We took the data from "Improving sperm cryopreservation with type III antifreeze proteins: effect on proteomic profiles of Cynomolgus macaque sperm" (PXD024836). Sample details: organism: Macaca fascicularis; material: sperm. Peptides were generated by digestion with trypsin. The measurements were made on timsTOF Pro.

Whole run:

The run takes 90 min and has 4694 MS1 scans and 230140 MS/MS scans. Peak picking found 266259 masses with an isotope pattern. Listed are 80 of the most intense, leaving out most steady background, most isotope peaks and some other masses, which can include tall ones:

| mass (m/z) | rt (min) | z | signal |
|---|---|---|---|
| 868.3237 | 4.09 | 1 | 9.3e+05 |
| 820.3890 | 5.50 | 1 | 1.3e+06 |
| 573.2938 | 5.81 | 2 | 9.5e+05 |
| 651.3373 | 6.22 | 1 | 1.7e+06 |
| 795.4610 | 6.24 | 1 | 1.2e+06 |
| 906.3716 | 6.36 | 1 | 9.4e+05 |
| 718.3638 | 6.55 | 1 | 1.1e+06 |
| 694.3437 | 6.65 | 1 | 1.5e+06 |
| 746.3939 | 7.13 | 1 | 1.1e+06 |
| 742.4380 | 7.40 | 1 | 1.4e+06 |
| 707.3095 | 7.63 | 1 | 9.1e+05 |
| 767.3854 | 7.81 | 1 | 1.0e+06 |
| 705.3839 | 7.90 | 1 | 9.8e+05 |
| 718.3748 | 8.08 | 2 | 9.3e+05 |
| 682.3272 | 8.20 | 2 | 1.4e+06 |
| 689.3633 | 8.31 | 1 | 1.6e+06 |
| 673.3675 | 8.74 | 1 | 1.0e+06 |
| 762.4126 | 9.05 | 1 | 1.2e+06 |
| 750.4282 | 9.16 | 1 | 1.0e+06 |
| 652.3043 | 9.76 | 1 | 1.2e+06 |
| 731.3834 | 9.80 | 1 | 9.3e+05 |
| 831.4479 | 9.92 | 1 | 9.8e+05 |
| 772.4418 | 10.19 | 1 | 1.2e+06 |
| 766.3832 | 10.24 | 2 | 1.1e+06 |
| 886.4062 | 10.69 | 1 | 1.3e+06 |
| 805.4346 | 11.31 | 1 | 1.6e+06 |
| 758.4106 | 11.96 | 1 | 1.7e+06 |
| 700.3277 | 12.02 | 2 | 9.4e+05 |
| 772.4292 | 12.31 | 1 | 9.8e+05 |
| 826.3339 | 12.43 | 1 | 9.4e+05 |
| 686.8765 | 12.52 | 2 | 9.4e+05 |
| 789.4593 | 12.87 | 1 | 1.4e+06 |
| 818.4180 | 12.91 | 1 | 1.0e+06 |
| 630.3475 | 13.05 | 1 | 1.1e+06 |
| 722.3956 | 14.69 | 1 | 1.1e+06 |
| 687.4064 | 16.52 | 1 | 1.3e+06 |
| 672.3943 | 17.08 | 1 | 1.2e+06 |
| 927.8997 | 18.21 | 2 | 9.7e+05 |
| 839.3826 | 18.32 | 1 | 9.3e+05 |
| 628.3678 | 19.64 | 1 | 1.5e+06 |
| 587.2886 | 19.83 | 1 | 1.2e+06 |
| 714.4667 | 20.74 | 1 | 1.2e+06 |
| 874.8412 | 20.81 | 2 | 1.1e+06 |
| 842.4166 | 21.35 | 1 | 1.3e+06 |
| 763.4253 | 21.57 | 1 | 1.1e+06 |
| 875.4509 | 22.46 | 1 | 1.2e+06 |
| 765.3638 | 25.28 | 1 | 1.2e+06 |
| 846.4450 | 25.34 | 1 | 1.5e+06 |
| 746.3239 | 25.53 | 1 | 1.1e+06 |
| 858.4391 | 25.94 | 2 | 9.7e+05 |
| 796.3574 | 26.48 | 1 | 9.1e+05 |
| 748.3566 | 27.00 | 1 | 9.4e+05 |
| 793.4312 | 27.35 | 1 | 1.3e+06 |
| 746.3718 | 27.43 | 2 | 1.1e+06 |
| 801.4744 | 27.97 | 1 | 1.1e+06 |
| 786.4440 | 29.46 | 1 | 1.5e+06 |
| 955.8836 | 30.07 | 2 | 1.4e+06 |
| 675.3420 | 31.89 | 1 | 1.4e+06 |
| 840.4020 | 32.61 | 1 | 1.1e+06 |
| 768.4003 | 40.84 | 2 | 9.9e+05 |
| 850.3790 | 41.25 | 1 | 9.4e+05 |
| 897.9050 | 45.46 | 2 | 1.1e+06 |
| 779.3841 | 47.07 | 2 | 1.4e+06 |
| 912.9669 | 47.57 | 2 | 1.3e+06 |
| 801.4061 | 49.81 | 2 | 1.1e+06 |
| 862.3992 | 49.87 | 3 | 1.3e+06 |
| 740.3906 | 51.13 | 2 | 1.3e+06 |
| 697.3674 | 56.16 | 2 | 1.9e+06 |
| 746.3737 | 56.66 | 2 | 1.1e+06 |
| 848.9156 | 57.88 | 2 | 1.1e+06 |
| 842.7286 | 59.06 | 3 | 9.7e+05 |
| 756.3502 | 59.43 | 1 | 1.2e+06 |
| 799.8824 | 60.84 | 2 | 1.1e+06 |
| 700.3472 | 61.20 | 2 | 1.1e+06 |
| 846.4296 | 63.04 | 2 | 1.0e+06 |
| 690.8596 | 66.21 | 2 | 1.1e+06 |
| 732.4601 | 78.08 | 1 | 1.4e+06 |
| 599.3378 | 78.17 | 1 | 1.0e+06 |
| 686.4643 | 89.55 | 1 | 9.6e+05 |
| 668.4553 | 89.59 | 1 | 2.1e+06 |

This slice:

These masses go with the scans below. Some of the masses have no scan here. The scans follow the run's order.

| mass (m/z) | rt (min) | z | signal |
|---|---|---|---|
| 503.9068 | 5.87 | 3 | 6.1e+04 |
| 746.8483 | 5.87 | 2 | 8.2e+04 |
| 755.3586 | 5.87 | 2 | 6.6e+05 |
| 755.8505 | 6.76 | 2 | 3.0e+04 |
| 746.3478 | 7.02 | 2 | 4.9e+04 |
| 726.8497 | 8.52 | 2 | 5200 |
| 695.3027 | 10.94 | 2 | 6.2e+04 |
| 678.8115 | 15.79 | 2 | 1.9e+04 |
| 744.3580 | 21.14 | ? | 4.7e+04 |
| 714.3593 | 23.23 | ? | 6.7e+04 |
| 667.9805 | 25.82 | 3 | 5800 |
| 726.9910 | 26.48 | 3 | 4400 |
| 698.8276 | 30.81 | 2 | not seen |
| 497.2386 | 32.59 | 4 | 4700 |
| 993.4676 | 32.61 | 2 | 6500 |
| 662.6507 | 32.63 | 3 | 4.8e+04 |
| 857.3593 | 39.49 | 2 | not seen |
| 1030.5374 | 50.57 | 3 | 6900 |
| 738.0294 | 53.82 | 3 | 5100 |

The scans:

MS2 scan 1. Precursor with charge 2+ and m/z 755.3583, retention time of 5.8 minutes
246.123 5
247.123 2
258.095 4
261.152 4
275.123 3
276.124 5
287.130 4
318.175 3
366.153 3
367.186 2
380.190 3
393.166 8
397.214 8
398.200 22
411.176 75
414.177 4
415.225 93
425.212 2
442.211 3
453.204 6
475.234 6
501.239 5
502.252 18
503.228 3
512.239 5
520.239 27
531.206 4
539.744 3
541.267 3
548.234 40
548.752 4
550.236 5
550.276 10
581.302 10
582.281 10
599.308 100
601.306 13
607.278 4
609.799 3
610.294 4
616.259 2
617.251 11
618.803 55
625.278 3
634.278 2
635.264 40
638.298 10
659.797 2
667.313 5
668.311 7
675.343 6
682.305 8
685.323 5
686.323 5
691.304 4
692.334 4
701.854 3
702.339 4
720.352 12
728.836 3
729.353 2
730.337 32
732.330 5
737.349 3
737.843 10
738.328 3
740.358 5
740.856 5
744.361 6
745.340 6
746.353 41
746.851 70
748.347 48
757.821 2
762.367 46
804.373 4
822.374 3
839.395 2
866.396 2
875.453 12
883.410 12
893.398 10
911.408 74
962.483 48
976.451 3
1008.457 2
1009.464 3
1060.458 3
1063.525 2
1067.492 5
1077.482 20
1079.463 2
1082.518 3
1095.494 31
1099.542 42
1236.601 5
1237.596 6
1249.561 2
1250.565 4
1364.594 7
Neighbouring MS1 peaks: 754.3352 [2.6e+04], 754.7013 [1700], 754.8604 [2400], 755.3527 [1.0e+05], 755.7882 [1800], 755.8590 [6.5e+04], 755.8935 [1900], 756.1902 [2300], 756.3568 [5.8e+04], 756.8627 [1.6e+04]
Matches: {"C[Carbamidomethyl]LHHSIYPSPGNK": "99%"}
Annotated peaks: {"y6": 599.308, "y4": 415.225, "b3": 411.176, "b7": 911.408, "precursor-NH3(2+)": 746.851, "y11(2+)": 618.803, "y9": 962.483, "b6": 748.347, "y7": 762.367, "y10": 1099.542, "precursor-H2O(2+)": 746.353, "b4": 548.234, "b5": 635.264, "b6-H2O": 730.337, "b9": 1095.494, "a4": 520.239, "y4-NH3": 398.200, "b9-H2O": 1077.482, "y5": 502.252, "y8": 875.453, "a6": 720.352, "a7": 883.410, "b5-H2O": 617.251, "y10(2+)": 550.276, "y6-NH3": 582.281, "y6-H2O": 581.302, "b7-H2O": 893.398, "y4-H2O": 397.214, "b12(2+)": 682.305, "b3-H2O": 393.166, "internal-LHHS": 475.234, "internal-PSPGN": 453.204, "y11 M+1": 1237.596, "y7-H2O": 744.361, "y12(2+)": 675.343, "y7-NH3": 745.340, "a2": 246.123, "internal-HSIY": 501.239, "a9": 1067.492, "y11": 1236.601, "y11-NH3(2+)": 610.294, "y2": 261.152, "y11-H2O(2+)": 609.799, "y3": 318.175, "y10-H2O(2+)": 541.267, "b11(2+)": 625.278, "y10-NH3": 1082.518, "internal-HH": 275.123, "b11": 1249.561, "b8": 1008.457}

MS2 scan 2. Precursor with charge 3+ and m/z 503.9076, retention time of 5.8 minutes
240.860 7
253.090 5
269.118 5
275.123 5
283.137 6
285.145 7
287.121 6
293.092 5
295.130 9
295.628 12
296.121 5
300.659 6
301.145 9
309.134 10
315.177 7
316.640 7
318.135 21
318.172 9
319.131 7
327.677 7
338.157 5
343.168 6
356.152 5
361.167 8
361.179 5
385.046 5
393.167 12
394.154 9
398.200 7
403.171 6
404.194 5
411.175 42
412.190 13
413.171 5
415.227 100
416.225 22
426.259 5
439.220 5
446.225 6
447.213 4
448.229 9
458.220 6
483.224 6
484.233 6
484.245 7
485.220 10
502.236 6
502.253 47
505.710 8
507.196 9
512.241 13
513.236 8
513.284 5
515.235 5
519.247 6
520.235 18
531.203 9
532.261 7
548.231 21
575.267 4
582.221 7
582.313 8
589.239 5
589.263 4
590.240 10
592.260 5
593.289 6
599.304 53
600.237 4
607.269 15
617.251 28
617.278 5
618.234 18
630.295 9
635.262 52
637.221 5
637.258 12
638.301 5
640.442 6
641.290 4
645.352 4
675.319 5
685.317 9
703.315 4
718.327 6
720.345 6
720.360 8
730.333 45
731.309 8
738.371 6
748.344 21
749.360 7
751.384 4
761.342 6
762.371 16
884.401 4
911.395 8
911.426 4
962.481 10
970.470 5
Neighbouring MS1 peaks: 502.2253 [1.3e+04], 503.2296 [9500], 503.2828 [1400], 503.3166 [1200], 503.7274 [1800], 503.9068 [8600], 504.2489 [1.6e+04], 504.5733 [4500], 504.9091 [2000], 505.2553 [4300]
The same neutral mass as scan 1, at another charge and at about the same time. Recurring here: that scan's b6, b7, y3, y4, y5, y6, y7 and y9.
Matches: {"C[Carbamidomethyl]LHHSIYPSPGNK": "99%"}
Annotated peaks: {"y4": 415.227, "y6": 599.304, "b5": 635.262, "y5": 502.253, "b6-H2O": 730.333, "b3": 411.175, "b5-H2O": 617.251, "b6": 748.344, "b4": 548.231, "b5(2+)": 318.135, "a4": 520.235, "y7": 762.371, "a5": 607.269, "b3-H2O": 393.167, "b5-H2O(2+)": 309.134, "y9": 962.481, "y3-NH3": 301.145, "y3": 318.172, "b7": 911.395, "y4-NH3": 398.200, "y5-H2O": 484.245, "internal-PGN": 269.118, "internal-HH": 275.123, "internal-SPGN": 356.152}

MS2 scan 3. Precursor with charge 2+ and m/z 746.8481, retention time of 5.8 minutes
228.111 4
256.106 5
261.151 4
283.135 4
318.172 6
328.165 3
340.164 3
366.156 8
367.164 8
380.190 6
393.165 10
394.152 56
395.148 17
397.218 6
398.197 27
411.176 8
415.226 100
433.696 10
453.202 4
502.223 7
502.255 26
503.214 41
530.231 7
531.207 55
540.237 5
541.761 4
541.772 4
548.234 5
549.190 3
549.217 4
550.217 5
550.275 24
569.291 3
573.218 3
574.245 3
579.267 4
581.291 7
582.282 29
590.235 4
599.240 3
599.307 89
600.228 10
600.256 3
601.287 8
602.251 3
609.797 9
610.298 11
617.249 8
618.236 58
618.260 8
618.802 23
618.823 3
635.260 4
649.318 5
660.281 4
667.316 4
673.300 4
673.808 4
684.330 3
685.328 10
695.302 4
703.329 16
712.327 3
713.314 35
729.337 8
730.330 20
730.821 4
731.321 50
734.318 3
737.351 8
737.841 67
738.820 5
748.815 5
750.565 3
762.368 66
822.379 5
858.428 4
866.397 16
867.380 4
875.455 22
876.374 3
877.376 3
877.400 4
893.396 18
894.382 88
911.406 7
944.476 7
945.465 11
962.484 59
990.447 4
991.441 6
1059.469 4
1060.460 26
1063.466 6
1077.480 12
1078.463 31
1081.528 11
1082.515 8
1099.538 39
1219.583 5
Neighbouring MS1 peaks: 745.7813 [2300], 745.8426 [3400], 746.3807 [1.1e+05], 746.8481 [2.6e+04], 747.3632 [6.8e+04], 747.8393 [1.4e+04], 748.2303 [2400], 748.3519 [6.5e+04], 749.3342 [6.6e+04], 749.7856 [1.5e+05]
Against scan 2, the neutral mass is about 17.02 Da lighter. The peaks in common include scan 2's y3, y4, y5, y6, y7 and y9. Moved by the same mass: scan 2's b3 to 394.152, b4 to 531.207, b5 to 618.236, b6 to 731.321, b7 to 894.382.
Matches: {"C[Pyro-carbamidomethyl]LHHSIYPSPGNK": "75%"}
Annotated peaks: {"y4": 415.226, "y6": 599.307, "b7": 894.382, "precursor-H2O(2+)": 737.841, "y7": 762.368, "y9": 962.484, "b5": 618.236, "b3": 394.152, "b4": 531.207, "b6": 731.321, "a4": 503.214, "y10": 1099.538, "b6-H2O": 713.314, "b9": 1078.463, "y6-NH3": 582.282, "y4-NH3": 398.197, "b9-H2O": 1060.460, "y5": 502.255, "y10(2+)": 550.275, "y11(2+)": 618.802, "y8": 875.455, "a6": 703.329, "y9-NH3": 945.465, "y10-H2O": 1081.528, "y11-H2O(2+) M+1": 610.298, "b5-H2O": 600.228, "y11-H2O(2+)": 609.797, "y10-NH3": 1082.515, "a3": 366.156, "y6-H2O": 581.291, "y9-H2O": 944.476, "y3": 318.172, "y4-H2O": 397.218, "b8": 991.441, "y11-NH3": 1219.583, "y8-NH3": 858.428, "y2": 261.151, "internal-PSPGN": 453.202, "y10-NH3(2+)": 541.761, "b7-H2O M+1": 877.376, "b7-H2O": 876.374}

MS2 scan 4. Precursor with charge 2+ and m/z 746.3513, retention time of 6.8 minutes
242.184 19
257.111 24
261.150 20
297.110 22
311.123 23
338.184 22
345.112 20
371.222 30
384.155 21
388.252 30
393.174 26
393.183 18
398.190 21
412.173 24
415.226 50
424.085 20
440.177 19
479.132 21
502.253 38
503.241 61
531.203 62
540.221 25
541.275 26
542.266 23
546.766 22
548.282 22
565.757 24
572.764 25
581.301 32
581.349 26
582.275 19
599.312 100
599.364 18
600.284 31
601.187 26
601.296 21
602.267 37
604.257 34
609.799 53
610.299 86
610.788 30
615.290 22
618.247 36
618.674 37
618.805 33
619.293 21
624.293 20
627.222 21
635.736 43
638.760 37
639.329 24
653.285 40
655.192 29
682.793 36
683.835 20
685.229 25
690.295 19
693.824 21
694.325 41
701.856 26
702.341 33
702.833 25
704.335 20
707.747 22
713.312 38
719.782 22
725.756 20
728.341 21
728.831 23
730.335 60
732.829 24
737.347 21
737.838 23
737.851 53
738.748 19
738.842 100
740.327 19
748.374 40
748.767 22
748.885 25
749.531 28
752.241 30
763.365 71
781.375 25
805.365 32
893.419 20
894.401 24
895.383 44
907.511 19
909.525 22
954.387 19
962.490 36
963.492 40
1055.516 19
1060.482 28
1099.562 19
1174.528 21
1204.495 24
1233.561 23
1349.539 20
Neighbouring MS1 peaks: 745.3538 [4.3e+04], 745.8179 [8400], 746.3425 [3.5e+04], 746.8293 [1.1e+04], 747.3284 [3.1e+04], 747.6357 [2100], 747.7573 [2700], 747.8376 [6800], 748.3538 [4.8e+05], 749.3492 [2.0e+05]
Matches: unidentified

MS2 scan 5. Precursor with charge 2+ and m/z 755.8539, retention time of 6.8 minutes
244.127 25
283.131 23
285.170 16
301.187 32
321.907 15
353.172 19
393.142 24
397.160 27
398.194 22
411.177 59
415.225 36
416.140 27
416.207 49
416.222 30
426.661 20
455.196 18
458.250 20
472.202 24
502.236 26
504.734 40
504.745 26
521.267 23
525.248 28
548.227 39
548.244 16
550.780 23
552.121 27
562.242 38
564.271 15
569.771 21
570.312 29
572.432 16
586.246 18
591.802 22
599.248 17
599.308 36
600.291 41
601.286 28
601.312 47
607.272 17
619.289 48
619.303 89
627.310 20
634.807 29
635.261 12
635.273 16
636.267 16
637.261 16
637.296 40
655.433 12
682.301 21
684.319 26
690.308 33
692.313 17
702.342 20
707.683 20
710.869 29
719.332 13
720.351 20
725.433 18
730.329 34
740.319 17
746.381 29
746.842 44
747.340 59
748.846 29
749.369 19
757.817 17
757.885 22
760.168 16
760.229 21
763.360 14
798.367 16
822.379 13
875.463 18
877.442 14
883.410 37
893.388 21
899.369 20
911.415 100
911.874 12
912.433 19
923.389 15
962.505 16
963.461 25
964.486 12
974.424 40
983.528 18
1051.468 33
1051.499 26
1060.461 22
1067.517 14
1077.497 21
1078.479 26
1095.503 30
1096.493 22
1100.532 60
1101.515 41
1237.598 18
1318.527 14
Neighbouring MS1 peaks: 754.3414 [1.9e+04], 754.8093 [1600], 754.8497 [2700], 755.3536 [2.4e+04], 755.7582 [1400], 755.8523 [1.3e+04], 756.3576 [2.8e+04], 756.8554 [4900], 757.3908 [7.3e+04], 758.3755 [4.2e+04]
Matches: {"C[Carbamidomethyl]LHHSIYPSPGN[Deamidated]K": "35%"}
Annotated peaks: {"b7": 911.415, "y11(2+)": 619.303, "y10": 1100.532, "precursor-NH3(2+)": 747.340, "b3": 411.177, "y4": 416.207, "precursor-H2O(2+)": 746.842, "y6": 600.291, "b8(2+)": 504.734, "b9": 1095.503, "y2-H2O": 244.127, "y9": 963.461, "y10(2+)": 550.780, "b9-H2O": 1077.497, "y11": 1237.598, "a5": 607.272, "b4": 548.244, "b5": 635.273, "y7": 763.360}

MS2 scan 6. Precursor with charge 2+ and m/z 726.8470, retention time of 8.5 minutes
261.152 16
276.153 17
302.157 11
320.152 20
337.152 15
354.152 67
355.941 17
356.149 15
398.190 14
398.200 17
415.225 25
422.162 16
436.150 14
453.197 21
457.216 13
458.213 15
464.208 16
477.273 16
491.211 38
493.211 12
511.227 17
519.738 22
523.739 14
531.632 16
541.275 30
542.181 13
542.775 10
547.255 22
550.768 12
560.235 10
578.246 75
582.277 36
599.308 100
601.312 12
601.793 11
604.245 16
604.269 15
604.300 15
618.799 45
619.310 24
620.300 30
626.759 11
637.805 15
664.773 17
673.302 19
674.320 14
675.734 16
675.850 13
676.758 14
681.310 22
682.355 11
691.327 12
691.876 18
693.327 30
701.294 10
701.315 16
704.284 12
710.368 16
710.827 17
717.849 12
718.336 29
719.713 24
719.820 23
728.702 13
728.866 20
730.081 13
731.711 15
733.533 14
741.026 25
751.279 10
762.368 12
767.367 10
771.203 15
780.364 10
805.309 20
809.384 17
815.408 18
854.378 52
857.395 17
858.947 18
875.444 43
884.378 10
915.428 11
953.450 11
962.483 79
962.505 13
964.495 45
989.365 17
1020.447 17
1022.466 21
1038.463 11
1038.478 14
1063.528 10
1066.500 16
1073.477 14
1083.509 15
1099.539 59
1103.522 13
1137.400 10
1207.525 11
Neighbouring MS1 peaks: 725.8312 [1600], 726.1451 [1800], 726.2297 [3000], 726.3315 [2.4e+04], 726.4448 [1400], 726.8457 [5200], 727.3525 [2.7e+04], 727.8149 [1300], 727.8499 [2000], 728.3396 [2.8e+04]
Against scan 2, this peptide measures about 57.02 Da lighter. Shared peaks include that scan's y4, y6, y7 and y9. Shifted by that mass: scan 2's b3 to 354.152, b4 to 491.211, b5 to 578.246, b6 to 691.327, y3 to 261.152 (y2 here).
Matches: {"CLHHSIYPSPGNK": "99%"}
Annotated peaks: {"y6": 599.308, "y9": 962.483, "b5": 578.246, "b3": 354.152, "y10": 1099.539, "y11(2+)": 618.799, "y8": 875.444, "b4": 491.211, "y6-NH3": 582.277, "precursor-NH3(2+)": 718.336, "y4": 415.225, "b9(2+)": 519.738, "y4-NH3": 398.200, "y2": 261.152, "internal-SPGN": 356.149, "b9": 1038.478, "b6": 691.327, "y7": 762.368, "precursor-H2O(2+)": 717.849, "b5-H2O": 560.235}

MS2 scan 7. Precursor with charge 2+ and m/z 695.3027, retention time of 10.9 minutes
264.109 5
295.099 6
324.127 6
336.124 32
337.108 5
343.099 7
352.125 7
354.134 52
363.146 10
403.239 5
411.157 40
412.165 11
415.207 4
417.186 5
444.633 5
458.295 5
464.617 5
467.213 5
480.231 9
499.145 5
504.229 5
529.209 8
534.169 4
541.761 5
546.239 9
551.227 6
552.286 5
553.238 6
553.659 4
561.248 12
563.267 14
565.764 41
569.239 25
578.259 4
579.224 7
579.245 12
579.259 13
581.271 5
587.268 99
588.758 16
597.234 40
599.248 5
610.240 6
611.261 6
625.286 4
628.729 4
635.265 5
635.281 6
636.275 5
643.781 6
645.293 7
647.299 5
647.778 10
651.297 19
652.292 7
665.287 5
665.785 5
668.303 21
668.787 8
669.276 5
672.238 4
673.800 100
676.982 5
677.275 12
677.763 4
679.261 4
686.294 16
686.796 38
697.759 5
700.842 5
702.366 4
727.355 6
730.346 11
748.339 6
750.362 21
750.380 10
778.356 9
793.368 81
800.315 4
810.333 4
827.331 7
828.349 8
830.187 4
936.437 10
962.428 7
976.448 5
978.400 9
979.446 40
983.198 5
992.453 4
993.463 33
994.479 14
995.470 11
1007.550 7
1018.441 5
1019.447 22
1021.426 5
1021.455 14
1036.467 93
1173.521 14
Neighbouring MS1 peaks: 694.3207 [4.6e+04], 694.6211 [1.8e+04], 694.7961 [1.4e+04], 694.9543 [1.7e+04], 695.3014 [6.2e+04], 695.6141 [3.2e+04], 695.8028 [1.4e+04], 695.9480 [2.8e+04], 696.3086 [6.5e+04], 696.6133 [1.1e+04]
Matches: {"SEHGWVMC[Carbamidomethyl]GK[Carbamyl]R": "75%"}
Annotated peaks: {"y9(2+)": 587.268, "y8": 1036.467, "y6": 793.368, "b3": 354.134, "b5": 597.234, "b4": 411.157, "y7": 979.446, "precursor-NH3(2+)": 686.796, "b3-H2O": 336.124, "a5": 569.239, "y8-NH3": 1019.447, "precursor-H2O(2+)": 686.294, "y9": 1173.521, "y4": 563.267, "y5-NH3": 677.275, "internal-HGWV": 480.231, "y4-NH3": 546.239, "y7-NH3": 962.428, "b5-H2O": 579.224, "b7": 827.331, "internal-EHG": 324.127, "b10-H2O(2+)": 599.248, "y3": 403.239}

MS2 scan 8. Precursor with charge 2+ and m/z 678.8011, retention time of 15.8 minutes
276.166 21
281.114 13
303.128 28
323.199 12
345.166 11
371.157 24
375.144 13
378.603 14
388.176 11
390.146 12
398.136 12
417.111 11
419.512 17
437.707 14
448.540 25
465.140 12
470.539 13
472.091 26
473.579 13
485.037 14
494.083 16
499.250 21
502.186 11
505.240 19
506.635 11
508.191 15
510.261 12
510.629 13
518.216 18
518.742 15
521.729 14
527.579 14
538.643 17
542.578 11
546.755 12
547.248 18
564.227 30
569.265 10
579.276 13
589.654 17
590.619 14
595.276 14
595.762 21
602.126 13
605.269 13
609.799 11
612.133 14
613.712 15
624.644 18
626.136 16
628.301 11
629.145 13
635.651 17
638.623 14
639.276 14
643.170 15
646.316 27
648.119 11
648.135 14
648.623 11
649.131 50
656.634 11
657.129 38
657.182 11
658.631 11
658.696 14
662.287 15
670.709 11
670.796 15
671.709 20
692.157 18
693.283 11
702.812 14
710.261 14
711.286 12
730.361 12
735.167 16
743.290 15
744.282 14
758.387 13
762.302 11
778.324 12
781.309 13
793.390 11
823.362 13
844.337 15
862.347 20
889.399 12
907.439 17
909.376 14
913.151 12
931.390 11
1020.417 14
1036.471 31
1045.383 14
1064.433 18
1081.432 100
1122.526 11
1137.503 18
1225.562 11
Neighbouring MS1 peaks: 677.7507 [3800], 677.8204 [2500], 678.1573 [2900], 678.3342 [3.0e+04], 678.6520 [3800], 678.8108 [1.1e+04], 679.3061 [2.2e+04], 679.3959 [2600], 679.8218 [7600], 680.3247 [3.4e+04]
Matches: {"FKPGESFGGETSN": "99%"}
Annotated peaks: {"y11": 1081.432, "b10": 1036.471, "y6": 564.227, "y3-H2O": 303.128, "b6": 646.316, "internal-PGES": 371.157, "b2": 276.166, "y11-NH3": 1064.433, "b11": 1137.503, "b9": 907.439, "b10(2+)": 518.742, "y9-H2O": 909.376, "y12(2+)": 605.269, "y8-NH3": 781.309, "y7": 711.286, "b6-H2O": 628.301, "y7-H2O": 693.283, "b7": 793.390, "b11(2+)": 569.265}

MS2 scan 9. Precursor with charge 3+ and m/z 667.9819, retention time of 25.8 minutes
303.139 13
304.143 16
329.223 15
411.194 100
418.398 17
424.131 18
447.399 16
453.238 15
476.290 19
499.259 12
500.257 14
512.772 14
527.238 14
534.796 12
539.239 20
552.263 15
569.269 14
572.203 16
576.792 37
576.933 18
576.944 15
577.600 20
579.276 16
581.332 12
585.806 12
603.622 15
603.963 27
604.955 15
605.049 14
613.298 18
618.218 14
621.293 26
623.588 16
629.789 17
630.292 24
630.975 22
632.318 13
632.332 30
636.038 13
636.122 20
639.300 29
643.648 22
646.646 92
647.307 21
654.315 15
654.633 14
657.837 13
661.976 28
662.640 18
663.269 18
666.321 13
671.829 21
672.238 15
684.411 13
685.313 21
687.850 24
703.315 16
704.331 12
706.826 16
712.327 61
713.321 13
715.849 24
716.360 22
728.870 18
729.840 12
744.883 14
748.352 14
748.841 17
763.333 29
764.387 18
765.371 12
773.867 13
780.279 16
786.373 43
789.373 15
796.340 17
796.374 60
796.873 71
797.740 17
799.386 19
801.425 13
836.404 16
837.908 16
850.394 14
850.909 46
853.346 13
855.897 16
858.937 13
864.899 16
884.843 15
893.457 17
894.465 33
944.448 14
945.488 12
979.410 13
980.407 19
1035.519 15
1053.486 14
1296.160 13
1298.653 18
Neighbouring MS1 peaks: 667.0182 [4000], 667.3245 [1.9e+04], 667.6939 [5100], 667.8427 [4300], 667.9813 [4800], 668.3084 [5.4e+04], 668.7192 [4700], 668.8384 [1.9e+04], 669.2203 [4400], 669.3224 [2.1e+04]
Matches: {"SSVHPAPPLHESM[Oxidation]ALEHF": "90%"}
Annotated peaks: {"b4": 411.194, "precursor-CH4SO(3+)": 646.646, "y14(2+) M+1": 796.873, "y12(2+)": 712.327, "y14(2+)": 796.374, "b11(2+)": 576.792, "y6": 763.333, "precursor-H2O(3+)": 661.976, "y15(3+)": 576.933, "y15-H2O(2+)": 855.897, "b6": 579.276, "y12-H2O(2+)": 703.315, "y15(2+)": 864.899, "b16(2+)": 850.394, "y2": 303.139, "y8": 979.410}

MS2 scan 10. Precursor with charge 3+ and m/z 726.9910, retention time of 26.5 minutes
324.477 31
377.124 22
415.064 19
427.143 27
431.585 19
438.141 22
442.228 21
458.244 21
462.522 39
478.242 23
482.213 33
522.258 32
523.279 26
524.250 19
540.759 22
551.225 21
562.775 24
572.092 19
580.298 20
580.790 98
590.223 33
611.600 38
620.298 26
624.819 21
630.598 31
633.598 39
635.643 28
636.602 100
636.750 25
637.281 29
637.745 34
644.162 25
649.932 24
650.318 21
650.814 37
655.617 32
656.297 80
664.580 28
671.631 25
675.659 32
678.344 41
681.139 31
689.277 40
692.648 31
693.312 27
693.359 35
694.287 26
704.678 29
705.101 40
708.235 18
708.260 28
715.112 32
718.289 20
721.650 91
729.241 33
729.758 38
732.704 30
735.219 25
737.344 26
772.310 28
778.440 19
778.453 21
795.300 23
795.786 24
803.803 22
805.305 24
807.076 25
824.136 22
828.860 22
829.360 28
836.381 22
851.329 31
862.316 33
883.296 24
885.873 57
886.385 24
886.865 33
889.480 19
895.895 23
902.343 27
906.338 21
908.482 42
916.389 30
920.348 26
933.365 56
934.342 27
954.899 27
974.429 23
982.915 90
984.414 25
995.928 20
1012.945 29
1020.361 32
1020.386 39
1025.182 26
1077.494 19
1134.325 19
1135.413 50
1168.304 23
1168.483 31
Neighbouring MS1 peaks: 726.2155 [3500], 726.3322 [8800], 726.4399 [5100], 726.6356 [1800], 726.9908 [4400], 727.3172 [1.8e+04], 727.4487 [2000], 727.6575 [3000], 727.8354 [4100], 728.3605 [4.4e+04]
Matches: {"TLGHNLGLTHDSAGC[Carbamidomethyl]YC[Carbamidomethyl]FR": "99%"}
Annotated peaks: {"y16(3+)": 636.602, "y17(2+)": 982.915, "y15(2+)": 885.873, "y7": 933.365, "y9": 1135.413, "y8": 1020.386, "b13-NH3(2+)": 650.814, "b7": 693.359, "y3": 482.213, "y6": 862.316, "y17(3+)": 655.617, "y13(2+)": 772.310, "y14(2+) M+1": 829.360, "y18(3+)": 693.312, "y10(2+)": 636.750, "y5": 805.305, "y17-NH3(2+)": 974.429, "y14(2+)": 828.860, "b13-H2O(2+)": 650.318, "b11(2+)": 580.298, "b9-H2O": 889.480}

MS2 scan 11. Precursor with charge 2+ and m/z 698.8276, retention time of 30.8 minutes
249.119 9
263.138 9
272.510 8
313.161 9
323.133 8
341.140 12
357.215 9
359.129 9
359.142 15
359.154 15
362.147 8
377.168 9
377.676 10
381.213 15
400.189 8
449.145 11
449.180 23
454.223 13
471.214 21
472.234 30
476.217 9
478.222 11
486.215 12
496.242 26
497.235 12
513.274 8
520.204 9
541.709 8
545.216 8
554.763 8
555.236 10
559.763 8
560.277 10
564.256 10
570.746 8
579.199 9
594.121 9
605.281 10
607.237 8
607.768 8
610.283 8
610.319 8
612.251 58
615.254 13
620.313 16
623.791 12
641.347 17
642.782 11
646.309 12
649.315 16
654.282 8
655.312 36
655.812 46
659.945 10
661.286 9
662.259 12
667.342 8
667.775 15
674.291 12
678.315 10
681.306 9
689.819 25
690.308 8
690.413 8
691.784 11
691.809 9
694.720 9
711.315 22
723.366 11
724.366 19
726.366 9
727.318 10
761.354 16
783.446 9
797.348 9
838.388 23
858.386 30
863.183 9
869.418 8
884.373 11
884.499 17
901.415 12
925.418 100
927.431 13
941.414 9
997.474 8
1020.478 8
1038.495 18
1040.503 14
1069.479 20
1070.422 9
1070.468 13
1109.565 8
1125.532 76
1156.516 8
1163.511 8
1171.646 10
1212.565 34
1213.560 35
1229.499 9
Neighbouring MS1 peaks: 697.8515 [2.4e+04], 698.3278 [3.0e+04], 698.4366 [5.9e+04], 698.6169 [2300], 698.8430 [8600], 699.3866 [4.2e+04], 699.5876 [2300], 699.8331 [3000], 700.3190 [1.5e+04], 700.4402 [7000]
Matches: {"SPSSLSDNLDFSK": "99%"}
Annotated peaks: {"y8": 925.418, "y10": 1125.532, "y12(2+) M+1": 655.812, "y12(2+)": 655.312, "y11 M+1": 1213.560, "y11": 1212.565, "b5": 472.234, "y4": 496.242, "precursor-H2O(2+)": 689.819, "y7": 838.388, "y9": 1038.495, "y3": 381.213, "b4": 359.154, "b5-H2O": 454.223, "b9": 901.415, "y12-H2O(2+)": 646.309, "b4-H2O": 341.140, "b7": 674.291, "y4-H2O": 478.222, "y6": 723.366, "b11": 1163.511, "y9-H2O": 1020.478, "y10-NH3(2+)": 554.763, "precursor-NH3(2+)": 690.308}

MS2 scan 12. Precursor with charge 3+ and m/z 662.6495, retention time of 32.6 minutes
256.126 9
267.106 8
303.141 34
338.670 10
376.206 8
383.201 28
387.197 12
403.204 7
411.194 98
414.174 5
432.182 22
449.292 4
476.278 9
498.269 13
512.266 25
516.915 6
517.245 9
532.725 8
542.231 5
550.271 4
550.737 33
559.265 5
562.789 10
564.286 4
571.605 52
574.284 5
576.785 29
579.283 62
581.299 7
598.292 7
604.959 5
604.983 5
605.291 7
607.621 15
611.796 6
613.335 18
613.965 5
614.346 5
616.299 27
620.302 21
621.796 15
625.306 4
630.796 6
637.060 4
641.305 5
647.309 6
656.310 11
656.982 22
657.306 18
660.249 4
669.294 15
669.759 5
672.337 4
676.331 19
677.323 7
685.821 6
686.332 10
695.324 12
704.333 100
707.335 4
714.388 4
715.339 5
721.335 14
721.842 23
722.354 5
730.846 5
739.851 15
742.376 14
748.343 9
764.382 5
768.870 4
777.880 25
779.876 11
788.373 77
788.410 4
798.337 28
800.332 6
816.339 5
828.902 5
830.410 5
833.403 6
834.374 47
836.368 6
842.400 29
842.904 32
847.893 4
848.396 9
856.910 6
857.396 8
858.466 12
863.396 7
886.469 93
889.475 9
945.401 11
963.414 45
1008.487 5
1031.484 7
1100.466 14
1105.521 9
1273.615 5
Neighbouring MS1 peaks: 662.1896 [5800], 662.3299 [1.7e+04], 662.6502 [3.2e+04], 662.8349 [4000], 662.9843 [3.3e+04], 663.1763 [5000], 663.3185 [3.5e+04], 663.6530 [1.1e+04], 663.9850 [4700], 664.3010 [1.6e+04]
Against scan 9, this peptide measures about 16.00 Da lighter. The peaks in common include that scan's b4, b6, b11(2+) and y2. Shifted by that mass, divided by the ion's charge: that scan's b16(2+) to 842.400, y8 to 963.414, y12(2+) to 704.333, y14(2+) to 788.373, y15(2+) to 856.910.
Matches: {"SSVHPAPPLHESMALEHF": "99%"}
Annotated peaks: {"y12(2+)": 704.333, "b4": 411.194, "b9": 886.469, "y14(2+)": 788.373, "b6": 579.283, "y15(3+)": 571.605, "y7": 834.374, "y8": 963.414, "y2": 303.141, "y9(2+)": 550.737, "b16(2+) M+1": 842.904, "b11(2+)": 576.785, "b16(2+)": 842.400, "a4": 383.201, "y5": 616.299, "b10(2+)": 512.266, "b15(2+)": 777.880, "b14(2+) M+1": 721.842, "y3": 432.182, "b12(2+)": 620.302, "b7": 676.331, "internal-PAPPLH": 613.335, "y13(2+)": 739.851, "y9": 1100.466, "b14(2+)": 721.335, "y12-H2O(2+)": 695.324, "b8(2+)": 387.197, "y8-H2O": 945.401, "b7(2+)": 338.670, "b3-H2O": 256.126, "internal-PAPPL": 476.278, "y15-H2O(2+) M+1": 848.396, "internal-HE": 267.106, "y5-H2O": 598.292, "internal-HPAP": 403.204, "b16-H2O(2+)": 833.403, "y15(2+)": 856.910, "b13(2+)": 685.821, "y3-H2O": 414.174, "y13-H2O(2+)": 730.846, "y15-H2O(2+)": 847.893, "b15-H2O(2+)": 768.870}

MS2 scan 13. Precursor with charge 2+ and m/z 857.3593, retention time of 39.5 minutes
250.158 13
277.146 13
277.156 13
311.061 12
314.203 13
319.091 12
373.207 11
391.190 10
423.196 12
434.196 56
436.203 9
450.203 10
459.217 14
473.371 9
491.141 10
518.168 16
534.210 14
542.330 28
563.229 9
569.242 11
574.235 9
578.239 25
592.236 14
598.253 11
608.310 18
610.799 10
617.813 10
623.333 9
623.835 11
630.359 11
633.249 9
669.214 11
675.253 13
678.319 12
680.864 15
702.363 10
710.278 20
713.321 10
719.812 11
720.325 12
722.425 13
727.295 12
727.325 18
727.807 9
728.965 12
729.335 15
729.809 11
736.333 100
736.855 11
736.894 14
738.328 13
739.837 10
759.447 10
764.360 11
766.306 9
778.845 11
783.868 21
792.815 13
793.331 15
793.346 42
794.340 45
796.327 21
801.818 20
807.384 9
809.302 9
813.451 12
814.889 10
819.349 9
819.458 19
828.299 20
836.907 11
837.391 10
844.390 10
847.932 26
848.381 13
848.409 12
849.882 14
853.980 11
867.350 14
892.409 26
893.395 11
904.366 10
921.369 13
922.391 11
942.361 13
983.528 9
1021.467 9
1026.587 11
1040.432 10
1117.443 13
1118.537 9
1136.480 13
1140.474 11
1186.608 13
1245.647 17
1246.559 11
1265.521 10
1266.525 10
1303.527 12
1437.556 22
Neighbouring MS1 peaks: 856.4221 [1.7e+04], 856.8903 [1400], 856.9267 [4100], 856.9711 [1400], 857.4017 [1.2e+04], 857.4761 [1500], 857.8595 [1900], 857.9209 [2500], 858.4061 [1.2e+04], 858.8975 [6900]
Matches: {"IYGDEDEVDMLSDGR": "99%"}
Annotated peaks: {"y4": 434.196, "y7": 793.346, "y8": 892.409, "b5": 578.239, "y13": 1437.556, "y13-H2O(2+)": 710.278, "b2": 277.156, "b8": 921.369, "y10": 1136.480, "b6-H2O": 675.253, "y6": 678.319, "y11 M+1": 1266.525, "y11": 1265.521, "y9": 1021.467}

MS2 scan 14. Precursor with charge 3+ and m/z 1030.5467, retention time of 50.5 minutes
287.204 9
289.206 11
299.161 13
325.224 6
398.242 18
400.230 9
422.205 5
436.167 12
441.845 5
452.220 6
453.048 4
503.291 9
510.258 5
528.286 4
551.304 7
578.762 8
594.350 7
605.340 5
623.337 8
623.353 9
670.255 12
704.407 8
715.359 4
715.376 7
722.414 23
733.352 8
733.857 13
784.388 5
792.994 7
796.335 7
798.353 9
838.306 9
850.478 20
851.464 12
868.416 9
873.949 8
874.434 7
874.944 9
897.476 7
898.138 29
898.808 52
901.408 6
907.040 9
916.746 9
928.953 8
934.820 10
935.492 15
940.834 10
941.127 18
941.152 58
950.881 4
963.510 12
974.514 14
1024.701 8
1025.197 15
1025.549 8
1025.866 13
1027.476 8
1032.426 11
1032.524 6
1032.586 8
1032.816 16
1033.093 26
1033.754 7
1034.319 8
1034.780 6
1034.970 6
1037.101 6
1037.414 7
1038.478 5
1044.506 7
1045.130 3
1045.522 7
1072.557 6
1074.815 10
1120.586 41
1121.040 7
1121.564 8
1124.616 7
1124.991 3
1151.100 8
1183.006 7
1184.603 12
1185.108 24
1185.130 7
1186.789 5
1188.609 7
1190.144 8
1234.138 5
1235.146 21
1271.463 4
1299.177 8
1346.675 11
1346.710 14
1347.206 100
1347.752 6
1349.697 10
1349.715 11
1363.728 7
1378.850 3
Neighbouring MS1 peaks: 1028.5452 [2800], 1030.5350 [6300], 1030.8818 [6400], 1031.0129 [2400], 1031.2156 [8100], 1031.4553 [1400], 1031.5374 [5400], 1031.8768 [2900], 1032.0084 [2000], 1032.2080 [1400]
Matches: {"GLVQPGAVQPGLVQPGVDQHGLVQPDSLQR": "60%"}
Annotated peaks: {"y21(2+)": 1120.586, "y22(2+) M+1": 1185.108, "b8": 722.414, "b9": 850.478, "b4": 398.242, "y26(2+)": 1346.710, "y22(2+)": 1184.603, "b7": 623.353, "y4": 503.291, "y17-NH3(2+)": 928.953, "b8-H2O": 704.407, "y6": 715.376, "b7-H2O": 605.340, "y23(2+)": 1234.138, "y9(2+)": 528.286}

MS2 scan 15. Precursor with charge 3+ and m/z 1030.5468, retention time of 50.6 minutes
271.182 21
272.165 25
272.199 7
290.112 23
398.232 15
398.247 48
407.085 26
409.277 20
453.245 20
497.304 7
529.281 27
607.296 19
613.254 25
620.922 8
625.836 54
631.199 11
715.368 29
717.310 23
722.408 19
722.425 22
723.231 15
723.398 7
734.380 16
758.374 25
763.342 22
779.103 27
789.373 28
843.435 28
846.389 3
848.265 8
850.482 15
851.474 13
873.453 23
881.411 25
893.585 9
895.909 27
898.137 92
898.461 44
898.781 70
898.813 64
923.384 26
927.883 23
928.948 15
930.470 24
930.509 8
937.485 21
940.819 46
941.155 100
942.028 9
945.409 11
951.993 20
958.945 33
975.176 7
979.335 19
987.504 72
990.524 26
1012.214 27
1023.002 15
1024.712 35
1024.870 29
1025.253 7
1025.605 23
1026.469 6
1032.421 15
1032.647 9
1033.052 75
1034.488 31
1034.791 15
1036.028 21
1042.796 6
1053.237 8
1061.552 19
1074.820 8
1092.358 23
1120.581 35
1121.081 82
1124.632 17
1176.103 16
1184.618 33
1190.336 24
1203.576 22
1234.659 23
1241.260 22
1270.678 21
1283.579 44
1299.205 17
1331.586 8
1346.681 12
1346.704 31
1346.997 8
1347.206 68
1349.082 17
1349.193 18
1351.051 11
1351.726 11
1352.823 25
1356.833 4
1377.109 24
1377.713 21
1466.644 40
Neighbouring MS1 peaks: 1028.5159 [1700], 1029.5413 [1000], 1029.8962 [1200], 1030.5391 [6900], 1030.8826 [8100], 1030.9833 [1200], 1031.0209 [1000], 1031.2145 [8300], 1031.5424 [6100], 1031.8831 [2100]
Matches: {"GLVQPGAVQPGLVQPGVDQHGLVQPDSLQR": "90%"}
Annotated peaks: {"y21(2+) M+1": 1121.081, "y26(2+) M+1": 1347.206, "b4": 398.247, "y21(2+)": 1120.581, "y22(2+)": 1184.618, "y26(2+)": 1346.704, "precursor-NH3(3+)": 1024.870, "y6": 715.368, "y7": 843.435, "y16(2+)": 873.453, "b8": 722.425, "y12": 1377.713, "y17(2+)": 937.485, "y22-NH3(2+)": 1176.103, "b9": 850.482, "y17-NH3(2+)": 928.948, "b10-NH3": 930.509}

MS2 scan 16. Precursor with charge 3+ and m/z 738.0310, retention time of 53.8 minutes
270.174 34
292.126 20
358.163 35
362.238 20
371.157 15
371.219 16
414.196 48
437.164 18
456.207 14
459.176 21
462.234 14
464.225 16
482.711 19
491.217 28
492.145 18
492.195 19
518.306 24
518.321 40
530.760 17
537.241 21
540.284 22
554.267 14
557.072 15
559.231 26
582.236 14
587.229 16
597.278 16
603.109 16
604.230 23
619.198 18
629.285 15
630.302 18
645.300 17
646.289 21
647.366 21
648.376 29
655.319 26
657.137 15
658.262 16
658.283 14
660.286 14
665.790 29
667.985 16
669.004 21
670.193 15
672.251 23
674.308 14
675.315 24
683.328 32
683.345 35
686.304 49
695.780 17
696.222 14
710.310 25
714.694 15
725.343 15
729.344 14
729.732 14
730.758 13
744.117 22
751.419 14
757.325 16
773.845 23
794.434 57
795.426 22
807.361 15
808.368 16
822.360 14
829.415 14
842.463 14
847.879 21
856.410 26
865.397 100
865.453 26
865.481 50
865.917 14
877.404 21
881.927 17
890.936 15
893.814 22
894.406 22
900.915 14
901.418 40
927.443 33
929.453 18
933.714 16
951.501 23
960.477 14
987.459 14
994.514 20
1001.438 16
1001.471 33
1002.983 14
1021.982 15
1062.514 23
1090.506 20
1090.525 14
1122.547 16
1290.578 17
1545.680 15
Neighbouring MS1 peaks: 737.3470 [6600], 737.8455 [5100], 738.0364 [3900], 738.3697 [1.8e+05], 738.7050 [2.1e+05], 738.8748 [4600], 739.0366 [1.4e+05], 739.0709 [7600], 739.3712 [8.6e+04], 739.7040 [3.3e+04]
Matches: {"GIVDQSQQAYQEAFEISKK[Carbamyl]": "30%", "GIVDQSQQAYQEAFEISK[Carbamyl]K": "10%"}
Annotated peaks, assuming the first: {"y6": 794.434, "y7": 865.481, "y4": 518.321, "b3": 270.174, "b9": 927.443, "b8": 856.410, "a10": 1062.514, "y5": 647.366, "y8": 994.514, "b18-H2O(2+)": 1002.983, "b10": 1090.525}

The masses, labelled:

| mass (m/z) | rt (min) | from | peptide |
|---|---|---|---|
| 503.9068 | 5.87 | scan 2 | C[Carbamidomethyl]LHHSIYPSPGNK |
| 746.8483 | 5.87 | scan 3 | C[Pyro-carbamidomethyl]LHHSIYPSPGNK (uncertain) |
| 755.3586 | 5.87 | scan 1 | C[Carbamidomethyl]LHHSIYPSPGNK |
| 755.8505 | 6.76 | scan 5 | C[Carbamidomethyl]LHHSIYPSPGN[Deamidated]K (only a guess) |
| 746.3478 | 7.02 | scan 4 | unassigned |
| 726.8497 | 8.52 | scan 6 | CLHHSIYPSPGNK |
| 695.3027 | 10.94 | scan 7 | SEHGWVMC[Carbamidomethyl]GK[Carbamyl]R (uncertain) |
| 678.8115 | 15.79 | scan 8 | FKPGESFGGETSN |
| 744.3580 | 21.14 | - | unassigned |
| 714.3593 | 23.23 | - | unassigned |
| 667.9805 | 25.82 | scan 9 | SSVHPAPPLHESM[Oxidation]ALEHF |
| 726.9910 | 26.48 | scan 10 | TLGHNLGLTHDSAGC[Carbamidomethyl]YC[Carbamidomethyl]FR |
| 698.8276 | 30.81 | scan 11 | SPSSLSDNLDFSK |
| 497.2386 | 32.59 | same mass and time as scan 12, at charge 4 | SSVHPAPPLHESMALEHF |
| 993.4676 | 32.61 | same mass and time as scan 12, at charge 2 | SSVHPAPPLHESMALEHF |
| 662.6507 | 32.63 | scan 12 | SSVHPAPPLHESMALEHF |
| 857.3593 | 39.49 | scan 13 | IYGDEDEVDMLSDGR |
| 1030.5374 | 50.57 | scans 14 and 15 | GLVQPGAVQPGLVQPGVDQHGLVQPDSLQR |
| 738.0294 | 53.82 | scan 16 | GIVDQSQQAYQEAFEISKK[Carbamyl] (only a guess) |